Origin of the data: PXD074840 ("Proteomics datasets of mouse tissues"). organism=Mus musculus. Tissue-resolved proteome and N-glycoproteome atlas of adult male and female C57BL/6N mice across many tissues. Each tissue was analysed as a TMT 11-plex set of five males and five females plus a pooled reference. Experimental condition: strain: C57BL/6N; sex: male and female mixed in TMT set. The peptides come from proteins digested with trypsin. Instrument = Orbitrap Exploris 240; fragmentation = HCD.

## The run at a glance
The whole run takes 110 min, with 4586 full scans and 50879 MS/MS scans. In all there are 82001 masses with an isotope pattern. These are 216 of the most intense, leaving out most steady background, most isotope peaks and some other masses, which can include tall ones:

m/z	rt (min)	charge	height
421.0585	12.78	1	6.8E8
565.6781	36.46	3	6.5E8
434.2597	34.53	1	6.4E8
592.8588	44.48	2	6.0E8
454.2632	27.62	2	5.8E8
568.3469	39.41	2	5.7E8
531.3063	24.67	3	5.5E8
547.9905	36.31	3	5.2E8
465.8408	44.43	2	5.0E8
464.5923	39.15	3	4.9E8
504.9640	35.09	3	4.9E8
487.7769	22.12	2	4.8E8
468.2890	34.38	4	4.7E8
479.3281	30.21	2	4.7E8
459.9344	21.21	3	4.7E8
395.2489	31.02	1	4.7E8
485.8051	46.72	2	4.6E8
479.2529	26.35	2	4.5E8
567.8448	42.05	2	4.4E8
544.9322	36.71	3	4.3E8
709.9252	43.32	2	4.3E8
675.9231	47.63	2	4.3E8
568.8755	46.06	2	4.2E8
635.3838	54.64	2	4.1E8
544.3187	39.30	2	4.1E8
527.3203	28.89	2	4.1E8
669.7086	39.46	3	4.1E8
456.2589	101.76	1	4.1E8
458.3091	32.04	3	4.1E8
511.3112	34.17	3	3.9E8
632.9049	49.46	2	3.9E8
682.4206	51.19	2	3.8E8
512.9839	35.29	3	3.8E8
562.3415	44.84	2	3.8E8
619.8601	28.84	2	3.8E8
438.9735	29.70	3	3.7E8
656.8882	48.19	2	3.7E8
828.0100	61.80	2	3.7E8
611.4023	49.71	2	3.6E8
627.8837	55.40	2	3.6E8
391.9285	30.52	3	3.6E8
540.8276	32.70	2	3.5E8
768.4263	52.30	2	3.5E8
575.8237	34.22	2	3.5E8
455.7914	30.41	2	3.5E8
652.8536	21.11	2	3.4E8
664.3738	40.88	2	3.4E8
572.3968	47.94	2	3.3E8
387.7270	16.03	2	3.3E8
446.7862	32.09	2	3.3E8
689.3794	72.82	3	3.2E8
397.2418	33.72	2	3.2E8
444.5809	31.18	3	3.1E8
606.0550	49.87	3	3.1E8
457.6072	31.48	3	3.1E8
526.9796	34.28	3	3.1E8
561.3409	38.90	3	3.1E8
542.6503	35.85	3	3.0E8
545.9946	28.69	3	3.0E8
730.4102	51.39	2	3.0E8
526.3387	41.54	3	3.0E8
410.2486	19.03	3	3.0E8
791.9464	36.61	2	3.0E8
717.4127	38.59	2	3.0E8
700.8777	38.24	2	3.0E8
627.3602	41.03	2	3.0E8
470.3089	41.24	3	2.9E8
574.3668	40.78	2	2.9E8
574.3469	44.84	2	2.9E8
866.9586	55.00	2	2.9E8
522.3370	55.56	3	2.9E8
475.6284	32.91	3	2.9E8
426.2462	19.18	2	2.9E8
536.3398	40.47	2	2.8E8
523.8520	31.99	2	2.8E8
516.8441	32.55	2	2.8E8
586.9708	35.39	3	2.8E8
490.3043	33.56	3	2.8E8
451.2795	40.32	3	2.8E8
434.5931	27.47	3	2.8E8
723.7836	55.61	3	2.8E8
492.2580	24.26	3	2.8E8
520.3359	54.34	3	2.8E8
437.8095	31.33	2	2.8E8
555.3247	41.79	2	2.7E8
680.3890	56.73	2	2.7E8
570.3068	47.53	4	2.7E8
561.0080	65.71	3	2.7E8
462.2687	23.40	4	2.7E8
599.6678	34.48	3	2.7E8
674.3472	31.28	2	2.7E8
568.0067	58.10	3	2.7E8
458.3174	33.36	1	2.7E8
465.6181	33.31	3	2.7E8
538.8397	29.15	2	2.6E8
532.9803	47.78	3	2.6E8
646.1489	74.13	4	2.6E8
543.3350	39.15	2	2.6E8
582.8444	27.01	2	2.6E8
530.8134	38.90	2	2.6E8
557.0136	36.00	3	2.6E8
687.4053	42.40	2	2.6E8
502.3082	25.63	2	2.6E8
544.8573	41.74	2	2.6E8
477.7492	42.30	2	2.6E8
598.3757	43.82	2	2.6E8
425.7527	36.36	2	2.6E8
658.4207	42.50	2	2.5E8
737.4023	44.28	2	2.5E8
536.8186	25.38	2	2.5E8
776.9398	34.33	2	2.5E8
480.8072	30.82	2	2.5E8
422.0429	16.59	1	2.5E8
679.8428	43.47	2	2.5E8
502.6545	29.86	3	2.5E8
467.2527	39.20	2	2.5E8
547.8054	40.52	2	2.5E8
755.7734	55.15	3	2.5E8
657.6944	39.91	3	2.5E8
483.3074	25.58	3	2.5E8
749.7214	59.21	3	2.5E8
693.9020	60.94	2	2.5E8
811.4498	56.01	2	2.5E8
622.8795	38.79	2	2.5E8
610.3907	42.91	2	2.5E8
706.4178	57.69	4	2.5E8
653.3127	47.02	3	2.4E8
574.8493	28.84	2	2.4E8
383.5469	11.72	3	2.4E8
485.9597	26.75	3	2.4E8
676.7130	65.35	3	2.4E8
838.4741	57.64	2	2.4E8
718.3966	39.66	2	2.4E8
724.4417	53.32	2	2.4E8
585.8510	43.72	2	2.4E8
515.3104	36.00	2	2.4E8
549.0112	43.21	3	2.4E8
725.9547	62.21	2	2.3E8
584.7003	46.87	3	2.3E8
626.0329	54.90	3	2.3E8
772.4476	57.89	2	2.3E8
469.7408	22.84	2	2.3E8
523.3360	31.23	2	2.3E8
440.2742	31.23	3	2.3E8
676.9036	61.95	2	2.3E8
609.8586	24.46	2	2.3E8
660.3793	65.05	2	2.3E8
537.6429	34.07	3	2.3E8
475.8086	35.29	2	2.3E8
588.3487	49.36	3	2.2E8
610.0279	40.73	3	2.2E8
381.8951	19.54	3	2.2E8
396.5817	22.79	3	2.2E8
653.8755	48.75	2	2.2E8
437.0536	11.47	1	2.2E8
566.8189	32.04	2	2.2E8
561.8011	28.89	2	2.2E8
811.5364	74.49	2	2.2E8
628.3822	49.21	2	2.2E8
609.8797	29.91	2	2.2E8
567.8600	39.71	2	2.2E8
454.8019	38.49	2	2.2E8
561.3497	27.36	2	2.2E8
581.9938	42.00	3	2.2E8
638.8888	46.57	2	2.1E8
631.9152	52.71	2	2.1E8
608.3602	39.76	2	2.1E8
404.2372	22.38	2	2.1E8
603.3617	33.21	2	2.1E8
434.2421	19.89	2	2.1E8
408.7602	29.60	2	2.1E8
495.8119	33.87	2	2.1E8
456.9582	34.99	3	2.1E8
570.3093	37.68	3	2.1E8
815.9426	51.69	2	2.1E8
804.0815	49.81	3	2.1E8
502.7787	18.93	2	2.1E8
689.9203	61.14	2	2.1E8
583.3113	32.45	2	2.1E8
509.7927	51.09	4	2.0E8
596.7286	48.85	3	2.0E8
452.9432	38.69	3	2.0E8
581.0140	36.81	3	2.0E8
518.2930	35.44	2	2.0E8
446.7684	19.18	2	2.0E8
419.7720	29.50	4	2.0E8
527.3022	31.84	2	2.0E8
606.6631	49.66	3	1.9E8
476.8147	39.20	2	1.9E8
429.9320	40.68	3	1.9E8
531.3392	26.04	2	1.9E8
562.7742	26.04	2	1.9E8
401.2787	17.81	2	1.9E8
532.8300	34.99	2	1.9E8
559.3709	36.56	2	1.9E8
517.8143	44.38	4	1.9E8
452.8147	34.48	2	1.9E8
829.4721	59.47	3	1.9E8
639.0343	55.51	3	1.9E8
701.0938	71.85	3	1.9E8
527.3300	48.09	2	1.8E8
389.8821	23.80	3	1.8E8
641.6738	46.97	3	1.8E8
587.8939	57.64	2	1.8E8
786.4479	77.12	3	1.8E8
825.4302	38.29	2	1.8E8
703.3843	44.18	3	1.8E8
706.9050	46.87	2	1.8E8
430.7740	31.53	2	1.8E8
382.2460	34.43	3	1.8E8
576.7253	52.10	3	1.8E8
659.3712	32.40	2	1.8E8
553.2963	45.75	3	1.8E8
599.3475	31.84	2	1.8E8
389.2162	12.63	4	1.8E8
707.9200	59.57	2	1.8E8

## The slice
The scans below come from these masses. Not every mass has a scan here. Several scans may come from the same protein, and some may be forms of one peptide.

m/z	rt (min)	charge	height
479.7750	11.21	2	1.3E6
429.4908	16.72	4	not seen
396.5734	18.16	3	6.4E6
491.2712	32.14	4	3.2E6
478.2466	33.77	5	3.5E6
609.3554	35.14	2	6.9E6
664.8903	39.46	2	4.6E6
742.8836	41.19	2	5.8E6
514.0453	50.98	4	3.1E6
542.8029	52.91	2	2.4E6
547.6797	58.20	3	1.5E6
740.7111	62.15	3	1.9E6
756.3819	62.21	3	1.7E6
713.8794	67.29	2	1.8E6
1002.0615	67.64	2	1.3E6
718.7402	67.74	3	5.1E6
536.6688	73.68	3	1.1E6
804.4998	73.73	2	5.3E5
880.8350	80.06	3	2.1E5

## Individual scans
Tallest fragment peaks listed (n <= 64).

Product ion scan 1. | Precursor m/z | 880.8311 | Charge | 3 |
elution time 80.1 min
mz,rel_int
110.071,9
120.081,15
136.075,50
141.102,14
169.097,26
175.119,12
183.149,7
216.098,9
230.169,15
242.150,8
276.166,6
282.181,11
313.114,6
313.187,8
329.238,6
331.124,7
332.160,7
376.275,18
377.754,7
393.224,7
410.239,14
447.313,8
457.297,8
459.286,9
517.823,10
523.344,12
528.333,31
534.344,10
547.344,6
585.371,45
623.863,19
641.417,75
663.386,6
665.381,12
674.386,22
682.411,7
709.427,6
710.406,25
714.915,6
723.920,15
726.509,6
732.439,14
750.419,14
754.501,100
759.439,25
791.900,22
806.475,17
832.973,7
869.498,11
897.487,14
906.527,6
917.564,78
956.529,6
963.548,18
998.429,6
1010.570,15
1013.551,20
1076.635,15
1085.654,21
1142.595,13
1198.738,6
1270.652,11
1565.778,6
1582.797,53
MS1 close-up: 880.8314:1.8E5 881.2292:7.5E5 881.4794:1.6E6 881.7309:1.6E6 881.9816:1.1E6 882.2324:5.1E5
Interpretation: [TMT6plex]-IFGYPVGIIGNNGVLFSESAK[TMT6plex] (almost certain, 99%)
Source protein: Methylcrotonoyl-CoA carboxylase beta chain, mitochondrial (Mccc2, Q3ULD5)
Identified fragments:
mz,ion
120.081,Imm-F
136.075,Imm-Y
230.169,whole tag
376.275,y1
447.313,y2
534.344,y3
547.344,b3
663.386,y4
682.411,a4
710.406,b4
750.419,y5
897.487,y6
906.527,b6
963.548,b7
1010.570,y7
1076.635,b8
Probably mixed in: [TMT6plex]-VQALIYPALQALDTNVPSQQEGSHFPVLTR [z=4] - y1 175.119, y2 276.166, b2 457.297, b3 528.333, y5 585.371, b4 641.417, y6 732.439, b5 754.501, y7 869.498, b6 917.564, y8 956.529, y9 1013.551, b8 1085.654, y10 1142.595, b9 1198.738, y11 1270.652, y14 1582.797

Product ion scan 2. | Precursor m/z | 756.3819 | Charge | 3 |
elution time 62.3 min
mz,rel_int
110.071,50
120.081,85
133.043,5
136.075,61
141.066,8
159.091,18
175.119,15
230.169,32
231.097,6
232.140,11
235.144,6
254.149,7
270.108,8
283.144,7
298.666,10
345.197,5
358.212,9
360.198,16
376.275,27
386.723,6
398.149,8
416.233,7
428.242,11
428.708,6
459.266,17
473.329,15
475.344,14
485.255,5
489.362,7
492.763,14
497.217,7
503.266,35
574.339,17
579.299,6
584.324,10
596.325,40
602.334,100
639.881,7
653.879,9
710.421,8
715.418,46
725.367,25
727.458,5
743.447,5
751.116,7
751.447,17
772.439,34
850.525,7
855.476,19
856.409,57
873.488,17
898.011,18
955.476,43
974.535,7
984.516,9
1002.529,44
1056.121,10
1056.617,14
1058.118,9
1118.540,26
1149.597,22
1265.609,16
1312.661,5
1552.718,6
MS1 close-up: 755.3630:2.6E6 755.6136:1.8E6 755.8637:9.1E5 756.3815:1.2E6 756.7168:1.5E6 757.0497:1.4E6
Interpretation: [TMT6plex]-DASVIGTEFYVMEHVQGR (almost certain, 99%)
Source protein: Acyl-CoA dehydrogenase family member 11 (Acad11, Q80XL6)
Identified fragments:
mz,ion
110.071,Imm-H
120.081,Imm-F
136.075,Imm-Y
175.119,y1
230.169,whole tag
231.097,int TE
232.140,y2
298.666,y5^2
345.197,b1
360.198,y3
398.149,int MEH
416.233,b2
428.708,y7^2
459.266,y4
485.255,b3-18
497.217,int VMEH
503.266,b3
574.339,a4
579.299,y5-17
584.324,b4-18
596.325,y5
602.334,b4
715.418,b5
725.367,y6
772.439,b6
855.476,b7-18
856.409,y7
873.488,b7
955.476,y8
974.535,a8
984.516,b8-18
1002.529,b8
1118.540,y9
1149.597,b9
1265.609,y10
1312.661,b10
1552.718,y13

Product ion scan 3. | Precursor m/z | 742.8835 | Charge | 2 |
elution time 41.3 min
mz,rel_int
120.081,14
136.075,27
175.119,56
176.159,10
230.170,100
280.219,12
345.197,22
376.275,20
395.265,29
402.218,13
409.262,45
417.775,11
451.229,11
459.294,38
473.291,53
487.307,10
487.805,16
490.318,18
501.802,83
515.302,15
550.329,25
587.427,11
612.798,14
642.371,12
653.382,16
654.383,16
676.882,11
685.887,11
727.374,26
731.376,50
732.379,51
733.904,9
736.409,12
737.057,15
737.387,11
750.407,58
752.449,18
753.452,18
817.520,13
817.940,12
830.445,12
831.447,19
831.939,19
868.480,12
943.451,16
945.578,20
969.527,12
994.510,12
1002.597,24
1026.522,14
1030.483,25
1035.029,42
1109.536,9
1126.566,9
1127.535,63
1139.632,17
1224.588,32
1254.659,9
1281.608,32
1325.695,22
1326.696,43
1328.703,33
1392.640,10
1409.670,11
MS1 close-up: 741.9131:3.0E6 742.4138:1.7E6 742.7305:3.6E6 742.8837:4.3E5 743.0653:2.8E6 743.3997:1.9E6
Interpretation: no peptide assigned
Part of the spectrum fits: [TMT6plex]-K[TMT6plex]TEQGPPSSEYIFER [z=3] - y1 175.119, y3 451.229, y5 727.374, b3 817.520, y7 943.451, b4 945.578, b5 1002.597, y8 1030.483, y9 1127.535, y10 1224.588, y11 1281.608, y12 1409.670

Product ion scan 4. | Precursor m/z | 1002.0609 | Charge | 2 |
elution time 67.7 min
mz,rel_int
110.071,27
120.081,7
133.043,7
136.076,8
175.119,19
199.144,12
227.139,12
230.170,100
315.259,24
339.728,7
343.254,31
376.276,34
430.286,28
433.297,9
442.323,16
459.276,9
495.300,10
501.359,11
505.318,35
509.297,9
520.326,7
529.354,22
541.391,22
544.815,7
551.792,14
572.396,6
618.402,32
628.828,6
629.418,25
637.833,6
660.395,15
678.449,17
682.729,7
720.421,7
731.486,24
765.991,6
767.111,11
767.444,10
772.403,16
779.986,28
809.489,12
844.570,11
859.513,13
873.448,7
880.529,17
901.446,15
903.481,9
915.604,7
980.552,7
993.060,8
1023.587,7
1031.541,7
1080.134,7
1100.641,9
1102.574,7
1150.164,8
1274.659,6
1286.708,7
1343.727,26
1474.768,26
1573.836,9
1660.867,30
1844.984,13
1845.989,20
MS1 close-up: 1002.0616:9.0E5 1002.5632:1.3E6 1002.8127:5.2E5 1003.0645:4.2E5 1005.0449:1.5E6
Interpretation: [TMT6plex]-ISVMGGEQAATVLATVAR (almost certain, 99%)
Source protein: Methylcrotonoyl-CoA carboxylase beta chain, mitochondrial (Mccc2, Q3ULD5)
Identified fragments:
mz,ion
175.119,y1
230.170,whole tag
315.259,a1
343.254,b1
430.286,b2
501.359,a3
529.354,b3
660.395,b4
903.481,b7
993.060,precursor-18^2
1031.541,b8
1100.641,y11
1102.574,b9
1274.659,b11
1286.708,y13
1343.727,y14
1474.768,y15
1573.836,y16
1660.867,y17

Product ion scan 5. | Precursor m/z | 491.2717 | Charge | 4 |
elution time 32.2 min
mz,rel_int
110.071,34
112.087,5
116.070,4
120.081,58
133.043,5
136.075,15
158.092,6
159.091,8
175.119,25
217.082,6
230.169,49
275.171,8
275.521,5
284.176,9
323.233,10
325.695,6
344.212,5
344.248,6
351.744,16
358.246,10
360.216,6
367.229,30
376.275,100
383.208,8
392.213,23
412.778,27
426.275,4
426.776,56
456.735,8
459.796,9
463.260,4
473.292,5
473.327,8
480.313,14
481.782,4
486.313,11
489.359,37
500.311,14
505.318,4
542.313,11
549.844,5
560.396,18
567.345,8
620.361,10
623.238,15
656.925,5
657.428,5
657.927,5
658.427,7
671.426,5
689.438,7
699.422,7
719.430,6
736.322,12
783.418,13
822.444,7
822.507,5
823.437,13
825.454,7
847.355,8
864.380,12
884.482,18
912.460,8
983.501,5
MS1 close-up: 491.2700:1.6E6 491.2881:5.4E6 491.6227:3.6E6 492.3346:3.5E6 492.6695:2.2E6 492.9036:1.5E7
Interpretation: [TMT6plex]-K[TMT6plex]GAHFVQLC[Carbamidomethyl]C[Carbamidomethyl]QR (almost certain, 99%)
Source protein: Methylcrotonoyl-CoA carboxylase beta chain, mitochondrial (Mccc2, Q3ULD5)
Identified fragments:
mz,ion
110.071,Imm-H
112.087,Imm-R-17
120.081,Imm-F
133.043,Imm-C(cam)
158.092,y1-17
175.119,y1
230.169,whole tag
358.246,b3^2
426.776,b4^2
500.311,b5^2
549.844,b6^2
623.238,y4
736.322,y5
847.355,y6-17
864.380,y6
Probably mixed in: [TMT6plex]-HISTDEALK[TMT6plex] [z=3] - y1 376.275, b2 480.313, y2 489.359, y3 560.396, b3 567.345, y4 689.438, b5 783.418, b6 912.460, b7 983.501

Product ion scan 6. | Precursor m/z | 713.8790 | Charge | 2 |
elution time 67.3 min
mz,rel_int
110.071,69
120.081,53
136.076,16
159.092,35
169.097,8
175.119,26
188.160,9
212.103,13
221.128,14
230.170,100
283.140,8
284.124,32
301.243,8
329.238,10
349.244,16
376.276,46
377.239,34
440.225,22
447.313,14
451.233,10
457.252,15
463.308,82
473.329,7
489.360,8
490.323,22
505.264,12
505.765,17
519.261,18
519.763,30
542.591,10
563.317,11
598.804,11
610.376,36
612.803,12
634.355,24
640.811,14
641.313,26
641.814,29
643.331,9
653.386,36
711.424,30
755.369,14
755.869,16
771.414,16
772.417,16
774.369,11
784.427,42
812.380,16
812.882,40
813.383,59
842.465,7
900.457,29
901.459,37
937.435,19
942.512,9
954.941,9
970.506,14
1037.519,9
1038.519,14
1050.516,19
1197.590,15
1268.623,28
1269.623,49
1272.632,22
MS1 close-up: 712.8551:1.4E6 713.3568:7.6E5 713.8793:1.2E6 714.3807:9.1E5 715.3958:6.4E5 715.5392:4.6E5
Interpretation: [TMT6plex]-FLYMWPNAR (almost certain, 99%)
Source protein: Methylcrotonoyl-CoA carboxylase beta chain, mitochondrial (Mccc2, Q3ULD5)
Identified fragments:
mz,ion
120.081,Imm-F
136.076,Imm-Y
159.092,Imm-W
175.119,y1
230.170,whole tag
283.140,int PNA
349.244,a1
377.239,b1
440.225,y4-17
457.252,y4
490.323,b2
643.331,y5
653.386,b3
774.369,y6
784.427,b4
937.435,y7
942.512,a5
970.506,b5
1050.516,y8
Probably mixed in: [TMT6plex]-FWAHEHWGLDDPADVMTFSK[TMT6plex] [z=4] - y1 376.276, y2 463.308, b2 563.317, y3 610.376, b3 634.355, y4 711.424, b4 771.414, y5 842.465, b5 900.457, b6 1037.519

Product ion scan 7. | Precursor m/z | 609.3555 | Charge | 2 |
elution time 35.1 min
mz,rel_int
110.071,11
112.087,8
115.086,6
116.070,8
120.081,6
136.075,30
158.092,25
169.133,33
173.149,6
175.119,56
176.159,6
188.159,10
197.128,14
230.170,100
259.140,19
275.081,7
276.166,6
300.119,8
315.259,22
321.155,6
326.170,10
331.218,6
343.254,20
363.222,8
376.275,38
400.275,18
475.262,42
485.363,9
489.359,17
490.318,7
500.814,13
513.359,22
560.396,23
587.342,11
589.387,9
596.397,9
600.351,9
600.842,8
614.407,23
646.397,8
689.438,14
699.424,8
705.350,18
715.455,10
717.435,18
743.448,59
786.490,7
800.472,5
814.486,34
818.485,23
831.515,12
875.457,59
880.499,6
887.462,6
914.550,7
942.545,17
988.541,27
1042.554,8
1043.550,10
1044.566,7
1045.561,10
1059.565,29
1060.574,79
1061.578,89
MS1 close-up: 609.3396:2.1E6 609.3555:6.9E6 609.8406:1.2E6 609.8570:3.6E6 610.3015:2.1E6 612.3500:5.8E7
Interpretation: [TMT6plex]-ISLAEAGATR (almost certain, 99%)
Source protein: D-ribitol-5-phosphate cytidylyltransferase (Crppa, Q5RJG7)
Identified fragments:
mz,ion
112.087,Imm-R-17
158.092,y1-17
175.119,y1
230.170,whole tag
259.140,y2-17
276.166,y2
315.259,a1
343.254,b1
475.262,y5
596.397,b4-18
600.351,precursor-18^2
600.842,precursor-17^2
614.407,b4
715.455,a5
743.448,b5
786.490,a6
814.486,b6
875.457,y9
914.550,a8
942.545,b8

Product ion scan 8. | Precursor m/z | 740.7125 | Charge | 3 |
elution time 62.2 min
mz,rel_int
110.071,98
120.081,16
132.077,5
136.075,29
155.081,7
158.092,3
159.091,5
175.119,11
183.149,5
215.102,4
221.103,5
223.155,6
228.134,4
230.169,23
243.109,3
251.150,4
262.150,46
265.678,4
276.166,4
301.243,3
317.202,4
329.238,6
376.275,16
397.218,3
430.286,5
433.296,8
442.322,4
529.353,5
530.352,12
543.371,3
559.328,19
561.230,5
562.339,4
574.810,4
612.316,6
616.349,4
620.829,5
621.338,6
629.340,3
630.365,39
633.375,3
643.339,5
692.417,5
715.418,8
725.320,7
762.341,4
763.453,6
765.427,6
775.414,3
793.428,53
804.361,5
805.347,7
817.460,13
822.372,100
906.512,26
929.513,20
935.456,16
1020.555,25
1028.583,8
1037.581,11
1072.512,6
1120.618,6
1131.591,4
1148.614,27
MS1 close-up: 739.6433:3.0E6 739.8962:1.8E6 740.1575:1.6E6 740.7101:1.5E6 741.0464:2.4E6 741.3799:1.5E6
Interpretation: [TMT6plex]-SLEAYLNQHLPGFGSDSR (almost certain, 99%)
Source protein: Acyl-CoA dehydrogenase family member 11 (Acad11, Q80XL6)
Identified fragments:
mz,ion
110.071,Imm-H
120.081,Imm-F
136.075,Imm-Y
155.081,int PG
158.092,y1-17
175.119,y1
223.155,int HL-28
228.134,int LN
230.169,whole tag
243.109,int NQ
251.150,int HL
262.150,y2
317.202,b1
430.286,b2
559.328,b3
561.230,int PGFGSD
630.365,b4
643.339,b9^2
725.320,y7
765.427,a5
775.414,b5-18
793.428,b5
804.361,y8-18
805.347,y8-17
822.372,y8
906.512,b6
935.456,y9
1020.555,b7
1072.512,y10
1120.618,a8
1131.591,b8-17
1148.614,b8

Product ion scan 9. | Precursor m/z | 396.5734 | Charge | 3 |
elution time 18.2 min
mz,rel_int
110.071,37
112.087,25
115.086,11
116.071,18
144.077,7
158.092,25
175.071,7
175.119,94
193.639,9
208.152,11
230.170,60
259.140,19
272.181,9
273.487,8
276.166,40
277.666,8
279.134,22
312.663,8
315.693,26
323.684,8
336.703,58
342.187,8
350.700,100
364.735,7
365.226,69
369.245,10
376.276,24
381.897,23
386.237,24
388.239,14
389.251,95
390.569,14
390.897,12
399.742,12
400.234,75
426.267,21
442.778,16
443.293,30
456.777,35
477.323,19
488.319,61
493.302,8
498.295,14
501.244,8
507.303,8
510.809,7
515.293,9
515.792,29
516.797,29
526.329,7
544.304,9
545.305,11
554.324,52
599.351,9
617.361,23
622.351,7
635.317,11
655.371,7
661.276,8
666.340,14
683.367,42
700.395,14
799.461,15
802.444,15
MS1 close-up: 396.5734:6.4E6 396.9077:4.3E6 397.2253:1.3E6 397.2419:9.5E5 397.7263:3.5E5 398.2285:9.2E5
Interpretation: [TMT6plex]-RGQEVLTR (almost certain, 99%)
Source protein: Acyl-CoA dehydrogenase family member 11 (Acad11, Q80XL6)
Identified fragments:
mz,ion
112.087,Imm-R-17
158.092,y1-17
175.119,y1
193.639,b1^2
230.170,whole tag
259.140,y2-17
276.166,y2
277.666,b3-17^2
342.187,b4-17^2
350.700,b4^2
389.251,y3
390.569,precursor-18^3
390.897,precursor-17^3
400.234,b5^2
426.267,b2-17
443.293,b2
456.777,b6^2
488.319,y4
498.295,b7-18^2
507.303,b7^2
554.324,b3-17
599.351,y5-18
617.361,y5
683.367,b4-17
700.395,b4
799.461,b5
802.444,y7

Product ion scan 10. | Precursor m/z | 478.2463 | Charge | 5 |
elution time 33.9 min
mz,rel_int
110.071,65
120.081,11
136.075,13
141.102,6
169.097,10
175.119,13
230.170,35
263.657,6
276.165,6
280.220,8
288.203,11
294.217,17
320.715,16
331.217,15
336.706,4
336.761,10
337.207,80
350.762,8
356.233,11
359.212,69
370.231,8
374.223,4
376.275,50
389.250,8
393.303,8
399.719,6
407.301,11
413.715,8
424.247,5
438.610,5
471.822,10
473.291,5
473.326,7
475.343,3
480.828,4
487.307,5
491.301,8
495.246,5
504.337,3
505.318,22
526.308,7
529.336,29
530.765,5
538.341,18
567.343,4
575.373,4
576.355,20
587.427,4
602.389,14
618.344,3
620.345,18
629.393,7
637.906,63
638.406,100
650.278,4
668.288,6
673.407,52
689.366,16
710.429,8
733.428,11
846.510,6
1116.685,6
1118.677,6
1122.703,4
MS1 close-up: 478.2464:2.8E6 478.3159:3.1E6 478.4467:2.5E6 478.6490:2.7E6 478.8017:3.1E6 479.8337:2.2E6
Interpretation: [TMT6plex]-SGVTDHYALDDHHALHLTR (almost certain, 99%)
Source protein: Methylcrotonoyl-CoA carboxylase beta chain, mitochondrial (Mccc2, Q3ULD5)
Identified fragments:
mz,ion
110.071,Imm-H
136.075,Imm-Y
175.119,y1
230.170,whole tag
263.657,y4^2
276.165,y2
374.223,b2
389.250,y3
413.715,b6^2
424.247,y7^2
473.291,b3
495.246,b7^2
526.308,y4
530.765,b8^2
689.366,b5
710.429,y6

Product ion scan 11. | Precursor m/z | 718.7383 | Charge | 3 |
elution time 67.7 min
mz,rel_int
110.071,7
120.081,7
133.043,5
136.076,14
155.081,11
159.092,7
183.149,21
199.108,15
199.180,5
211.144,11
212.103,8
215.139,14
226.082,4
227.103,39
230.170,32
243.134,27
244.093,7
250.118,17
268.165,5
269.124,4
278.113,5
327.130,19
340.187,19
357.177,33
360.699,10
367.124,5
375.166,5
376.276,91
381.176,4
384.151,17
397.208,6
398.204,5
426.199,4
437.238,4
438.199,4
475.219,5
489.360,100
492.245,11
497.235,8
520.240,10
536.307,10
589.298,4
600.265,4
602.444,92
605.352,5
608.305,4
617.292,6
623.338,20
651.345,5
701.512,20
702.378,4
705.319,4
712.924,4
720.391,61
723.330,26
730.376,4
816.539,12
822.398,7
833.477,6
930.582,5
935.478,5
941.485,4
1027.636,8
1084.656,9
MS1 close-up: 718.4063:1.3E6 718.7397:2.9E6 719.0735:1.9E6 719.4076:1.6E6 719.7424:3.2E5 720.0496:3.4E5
Interpretation: LGNAGIAALC[Carbamidomethyl]PGLLLPSC[Carbamidomethyl]K[TMT6plex] (highly likely, 90%)
Source protein: Ribonuclease inhibitor (Rnh1, Q91VI7)
Identified fragments:
mz,ion
133.043,Imm-C(cam)
230.170,whole tag
268.165,int PGL
360.699,y4^2
376.276,y1
536.307,y2
623.338,y3
651.345,b8-17
702.378,y4-18
720.391,y4
833.477,y5
941.485,b10

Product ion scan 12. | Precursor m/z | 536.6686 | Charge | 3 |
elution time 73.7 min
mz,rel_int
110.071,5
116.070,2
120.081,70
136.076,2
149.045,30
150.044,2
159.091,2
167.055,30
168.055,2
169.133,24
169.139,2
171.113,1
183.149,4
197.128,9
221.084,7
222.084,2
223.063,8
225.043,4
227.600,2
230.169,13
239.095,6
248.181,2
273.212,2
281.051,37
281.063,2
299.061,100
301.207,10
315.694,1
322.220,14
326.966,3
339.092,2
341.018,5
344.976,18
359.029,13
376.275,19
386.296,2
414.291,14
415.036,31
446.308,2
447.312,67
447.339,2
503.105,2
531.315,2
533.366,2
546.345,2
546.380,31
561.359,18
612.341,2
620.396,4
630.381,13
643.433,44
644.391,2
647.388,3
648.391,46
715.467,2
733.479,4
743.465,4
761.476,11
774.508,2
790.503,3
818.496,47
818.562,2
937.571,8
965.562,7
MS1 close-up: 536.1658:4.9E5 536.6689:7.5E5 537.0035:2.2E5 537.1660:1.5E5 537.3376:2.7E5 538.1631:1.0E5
Interpretation: [TMT6plex]-ALFSIGFPVAK[TMT6plex] (almost certain, 99%)
Source protein: Acyl-CoA dehydrogenase family member 11 (Acad11, Q80XL6)
Identified fragments:
mz,ion
120.081,Imm-F
169.133,int PV-28
171.113,int IG
197.128,int PV
230.169,whole tag
273.212,a1
301.207,b1
322.220,y4^2
376.275,y1
386.296,a2
414.291,b2
447.312,y2
533.366,a3
546.380,y3
561.359,b3
620.396,a4
630.381,b4-18
643.433,y4
648.391,b4
733.479,a5
743.465,b5-18
761.476,b5
790.503,y5
818.496,b6
937.571,a7
965.562,b7

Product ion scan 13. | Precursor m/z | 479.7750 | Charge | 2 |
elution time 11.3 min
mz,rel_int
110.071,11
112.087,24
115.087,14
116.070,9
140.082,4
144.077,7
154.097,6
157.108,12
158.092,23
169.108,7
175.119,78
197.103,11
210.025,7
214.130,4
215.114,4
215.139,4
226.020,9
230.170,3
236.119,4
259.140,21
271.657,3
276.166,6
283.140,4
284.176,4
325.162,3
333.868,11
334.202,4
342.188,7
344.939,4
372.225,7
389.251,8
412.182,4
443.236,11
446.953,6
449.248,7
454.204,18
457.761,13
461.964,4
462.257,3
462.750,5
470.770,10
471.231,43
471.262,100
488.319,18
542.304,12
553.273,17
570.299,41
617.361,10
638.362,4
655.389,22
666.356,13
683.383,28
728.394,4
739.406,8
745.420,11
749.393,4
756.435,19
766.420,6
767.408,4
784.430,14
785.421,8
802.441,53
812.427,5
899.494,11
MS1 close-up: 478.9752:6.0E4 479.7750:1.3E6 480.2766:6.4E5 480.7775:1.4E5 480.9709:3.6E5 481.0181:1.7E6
Relative to scan 9, this peptide measures about 229.16 Da lighter. Recurring here: scan 9's y1, y2, y3, y4, y5 and y7. Shifted by that mass, divided by the ion's charge: scan 9's b2 to 214.130, b4 to 471.231, b4^2 to 236.119, b5 to 570.299.
Interpretation: RGQEVLTR (almost certain, 99%)
Source protein: Acyl-CoA dehydrogenase family member 11 (Acad11, Q80XL6)
Identified fragments:
mz,ion
112.087,Imm-R-17
157.108,y1-18
158.092,y1-17
175.119,y1
197.103,b2-17
214.130,b2
215.139,int LT
236.119,b4^2
259.140,y2-17
276.166,y2
325.162,b3-17
342.188,b3
372.225,y3-17
389.251,y3
443.236,a4
454.204,b4-17
470.770,precursor-18^2
471.231,b4
471.262,precursor-17^2
488.319,y4
542.304,a5
553.273,b5-17
570.299,b5
617.361,y5
655.389,a6
666.356,b6-17
683.383,b6
728.394,y6-17
745.420,y6
756.435,a7
766.420,b7-18
767.408,b7-17
784.430,b7
785.421,y7-17
802.441,y7

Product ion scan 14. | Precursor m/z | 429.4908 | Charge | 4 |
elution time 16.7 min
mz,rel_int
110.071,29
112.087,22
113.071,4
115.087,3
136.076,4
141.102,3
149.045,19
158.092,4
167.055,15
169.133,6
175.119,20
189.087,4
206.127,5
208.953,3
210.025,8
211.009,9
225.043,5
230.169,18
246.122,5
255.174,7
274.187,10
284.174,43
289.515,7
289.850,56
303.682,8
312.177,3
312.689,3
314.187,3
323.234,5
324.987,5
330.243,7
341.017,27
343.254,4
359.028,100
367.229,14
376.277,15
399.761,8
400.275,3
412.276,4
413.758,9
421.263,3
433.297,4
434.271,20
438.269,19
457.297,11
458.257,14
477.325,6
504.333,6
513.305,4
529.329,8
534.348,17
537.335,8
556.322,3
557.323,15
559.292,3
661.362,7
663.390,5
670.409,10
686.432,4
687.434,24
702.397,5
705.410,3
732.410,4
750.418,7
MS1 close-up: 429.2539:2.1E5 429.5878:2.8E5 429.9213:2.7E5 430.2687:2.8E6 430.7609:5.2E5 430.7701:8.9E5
Interpretation: no reliable match

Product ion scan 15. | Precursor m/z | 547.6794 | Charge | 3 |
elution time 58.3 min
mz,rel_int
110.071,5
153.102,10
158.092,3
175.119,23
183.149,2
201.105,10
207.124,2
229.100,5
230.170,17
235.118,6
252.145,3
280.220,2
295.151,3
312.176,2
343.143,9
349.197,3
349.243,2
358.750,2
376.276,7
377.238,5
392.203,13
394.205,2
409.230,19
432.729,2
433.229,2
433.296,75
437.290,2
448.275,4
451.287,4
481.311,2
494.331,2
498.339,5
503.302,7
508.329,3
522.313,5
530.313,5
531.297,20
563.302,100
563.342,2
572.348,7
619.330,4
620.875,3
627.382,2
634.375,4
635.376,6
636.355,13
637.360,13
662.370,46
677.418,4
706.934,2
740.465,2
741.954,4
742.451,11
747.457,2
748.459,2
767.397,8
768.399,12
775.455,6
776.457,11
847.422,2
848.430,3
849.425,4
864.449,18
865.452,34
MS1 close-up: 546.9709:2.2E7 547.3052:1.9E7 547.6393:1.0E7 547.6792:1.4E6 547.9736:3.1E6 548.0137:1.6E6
Interpretation: [TMT6plex]-K[TMT6plex]QWLEPLLR (highly likely, 90%)
Source protein: Acyl-CoA dehydrogenase family member 11 (Acad11, Q80XL6)
Identified fragments:
mz,ion
158.092,y1-17
175.119,y1
230.170,whole tag
349.243,b2-18^2
451.287,b3^2
481.311,y4-17
498.339,y4
563.342,b5-18^2
572.348,b5^2
620.875,b6^2
627.382,y5
677.418,b7^2
740.465,y6
Probably mixed in: [TMT6plex]-FADVIPMNLPHR [z=3] - y2 312.176, y3 409.230, b2 448.275, y4 522.313, b3 563.302, y5 636.355, b4 662.370, y6 767.397, b5 775.455, y7 864.449

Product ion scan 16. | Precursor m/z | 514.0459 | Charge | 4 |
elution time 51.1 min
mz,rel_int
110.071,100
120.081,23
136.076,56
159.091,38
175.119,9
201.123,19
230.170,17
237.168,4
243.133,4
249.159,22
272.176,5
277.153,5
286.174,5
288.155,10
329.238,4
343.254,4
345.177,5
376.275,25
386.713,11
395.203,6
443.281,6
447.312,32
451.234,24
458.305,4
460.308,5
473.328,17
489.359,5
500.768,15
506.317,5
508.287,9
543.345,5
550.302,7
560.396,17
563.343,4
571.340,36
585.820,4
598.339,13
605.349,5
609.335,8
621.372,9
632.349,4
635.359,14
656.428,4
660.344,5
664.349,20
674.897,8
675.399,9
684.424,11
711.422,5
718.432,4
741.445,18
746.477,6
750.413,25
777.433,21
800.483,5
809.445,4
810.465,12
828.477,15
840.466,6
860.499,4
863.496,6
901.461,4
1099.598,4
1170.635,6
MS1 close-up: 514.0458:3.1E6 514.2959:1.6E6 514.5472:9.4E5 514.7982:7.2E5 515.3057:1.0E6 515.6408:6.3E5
Interpretation: [TMT6plex]-LYEHEVVAHWIAK[TMT6plex] (almost certain, 99%)
Source protein: Acyl-CoA dehydrogenase family member 11 (Acad11, Q80XL6)
Identified fragments:
mz,ion
110.071,Imm-H
136.076,Imm-Y
159.091,Imm-W
230.170,whole tag
343.254,b1
376.275,y1
386.713,b4^2
447.312,y2
451.234,b5^2
500.768,b6^2
506.317,b2
550.302,b7^2
560.396,y3
585.820,b8^2
635.359,b3
746.477,y4
901.461,b5
1099.598,b7
1170.635,b8

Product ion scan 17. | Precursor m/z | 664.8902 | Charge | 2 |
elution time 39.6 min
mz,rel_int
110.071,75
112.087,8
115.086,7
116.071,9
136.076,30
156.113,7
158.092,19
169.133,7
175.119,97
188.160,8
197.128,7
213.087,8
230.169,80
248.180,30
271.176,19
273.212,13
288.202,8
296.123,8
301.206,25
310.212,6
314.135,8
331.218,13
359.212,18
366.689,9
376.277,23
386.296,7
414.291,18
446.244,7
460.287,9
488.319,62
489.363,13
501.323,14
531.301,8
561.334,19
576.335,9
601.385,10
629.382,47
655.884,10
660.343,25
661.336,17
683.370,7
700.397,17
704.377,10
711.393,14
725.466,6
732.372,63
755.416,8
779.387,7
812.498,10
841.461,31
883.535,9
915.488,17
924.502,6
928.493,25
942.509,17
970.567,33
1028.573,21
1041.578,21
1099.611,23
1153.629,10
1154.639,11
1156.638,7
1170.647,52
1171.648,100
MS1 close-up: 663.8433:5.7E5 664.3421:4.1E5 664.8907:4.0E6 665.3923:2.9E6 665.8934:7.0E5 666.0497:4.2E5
Interpretation: [TMT6plex]-ALSQPDTVLR (almost certain, 99%)
Source protein: Ribonuclease inhibitor (Rnh1, Q91VI7)
Identified fragments:
mz,ion
112.087,Imm-R-17
158.092,y1-17
175.119,y1
230.169,whole tag
271.176,y2-17
273.212,a1
288.202,y2
296.123,int PDT-18
301.206,b1
314.135,int PDT
386.296,a2
414.291,b2
488.319,y4
501.323,b3
601.385,a4
629.382,b4
655.884,precursor-18^2
683.370,y6-17
700.397,y6
841.461,b6
915.488,y8
924.502,b7-18
942.509,b7
1028.573,y9
1041.578,b8

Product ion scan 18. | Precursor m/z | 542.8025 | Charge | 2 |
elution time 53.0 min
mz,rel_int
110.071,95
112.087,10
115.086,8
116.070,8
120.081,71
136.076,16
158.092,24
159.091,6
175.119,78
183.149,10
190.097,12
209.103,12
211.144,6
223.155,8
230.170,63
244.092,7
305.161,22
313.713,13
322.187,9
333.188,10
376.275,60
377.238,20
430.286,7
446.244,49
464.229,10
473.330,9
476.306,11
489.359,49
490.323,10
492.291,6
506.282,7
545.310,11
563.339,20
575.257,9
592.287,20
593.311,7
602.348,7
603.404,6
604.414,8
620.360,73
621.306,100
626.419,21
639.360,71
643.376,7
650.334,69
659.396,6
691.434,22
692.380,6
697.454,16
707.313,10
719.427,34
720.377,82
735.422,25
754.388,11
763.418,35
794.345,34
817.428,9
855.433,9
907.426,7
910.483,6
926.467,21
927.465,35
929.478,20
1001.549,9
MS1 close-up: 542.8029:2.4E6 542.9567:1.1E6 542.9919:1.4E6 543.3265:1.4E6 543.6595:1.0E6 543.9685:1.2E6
Interpretation: [TMT6plex]-TDFGIFR (almost certain, 99%)
Source protein: Methylcrotonoyl-CoA carboxylase beta chain, mitochondrial (Mccc2, Q3ULD5)
Identified fragments:
mz,ion
112.087,Imm-R-17
120.081,Imm-F
158.092,y1-17
175.119,y1
230.170,whole tag
305.161,y2-17
322.187,y2
446.244,b2
492.291,y4
593.311,b3
639.360,y5
650.334,b4
735.422,a5
754.388,y6
763.418,b5
910.483,b6

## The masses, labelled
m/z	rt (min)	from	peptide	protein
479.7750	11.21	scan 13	RGQEVLTR	Acad11
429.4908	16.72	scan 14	unknown	-
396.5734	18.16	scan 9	[TMT6plex]-RGQEVLTR	Acad11
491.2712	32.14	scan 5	[TMT6plex]-K[TMT6plex]GAHFVQLC[Carbamidomethyl]C[Carbamidomethyl]QR	Mccc2
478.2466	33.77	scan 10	[TMT6plex]-SGVTDHYALDDHHALHLTR	Mccc2
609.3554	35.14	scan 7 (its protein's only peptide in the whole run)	[TMT6plex]-ISLAEAGATR	Crppa (rests on one peptide)
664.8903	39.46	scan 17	[TMT6plex]-ALSQPDTVLR	Rnh1
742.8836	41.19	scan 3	unknown	-
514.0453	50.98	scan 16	[TMT6plex]-LYEHEVVAHWIAK[TMT6plex]	Acad11
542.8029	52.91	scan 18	[TMT6plex]-TDFGIFR	Mccc2
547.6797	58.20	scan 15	[TMT6plex]-K[TMT6plex]QWLEPLLR	Acad11
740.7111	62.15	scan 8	[TMT6plex]-SLEAYLNQHLPGFGSDSR	Acad11
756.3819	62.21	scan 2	[TMT6plex]-DASVIGTEFYVMEHVQGR	Acad11
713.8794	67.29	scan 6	[TMT6plex]-FLYMWPNAR	Mccc2
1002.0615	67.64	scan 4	[TMT6plex]-ISVMGGEQAATVLATVAR	Mccc2
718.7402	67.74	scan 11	LGNAGIAALC[Carbamidomethyl]PGLLLPSC[Carbamidomethyl]K[TMT6plex]	Rnh1
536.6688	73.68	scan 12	[TMT6plex]-ALFSIGFPVAK[TMT6plex]	Acad11
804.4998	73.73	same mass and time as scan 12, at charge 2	[TMT6plex]-ALFSIGFPVAK[TMT6plex]	Acad11
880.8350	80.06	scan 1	[TMT6plex]-IFGYPVGIIGNNGVLFSESAK[TMT6plex]	Mccc2

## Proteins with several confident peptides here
- Scans 1, 4, 5, 6, 10 and 18: 6 peptides of Methylcrotonoyl-CoA carboxylase beta chain, mitochondrial (Mccc2, Q3ULD5). These scans cover residues 270-288, 362-394, 461-487 and 556-562 of its 563 residues.
- Scans 2, 8, 9, 12, 13, 15 and 16: 6 peptides of Acyl-CoA dehydrogenase family member 11 (Acad11, Q80XL6). These scans cover residues 22-39, 91-101, 108-125, 377-384, 488-496 and 663-675 of its 779 residues.
- Scans 11 and 17: 2 peptides of Ribonuclease inhibitor (Rnh1, Q91VI7). These scans cover residues 234-252 and 359-368 of its 456 residues.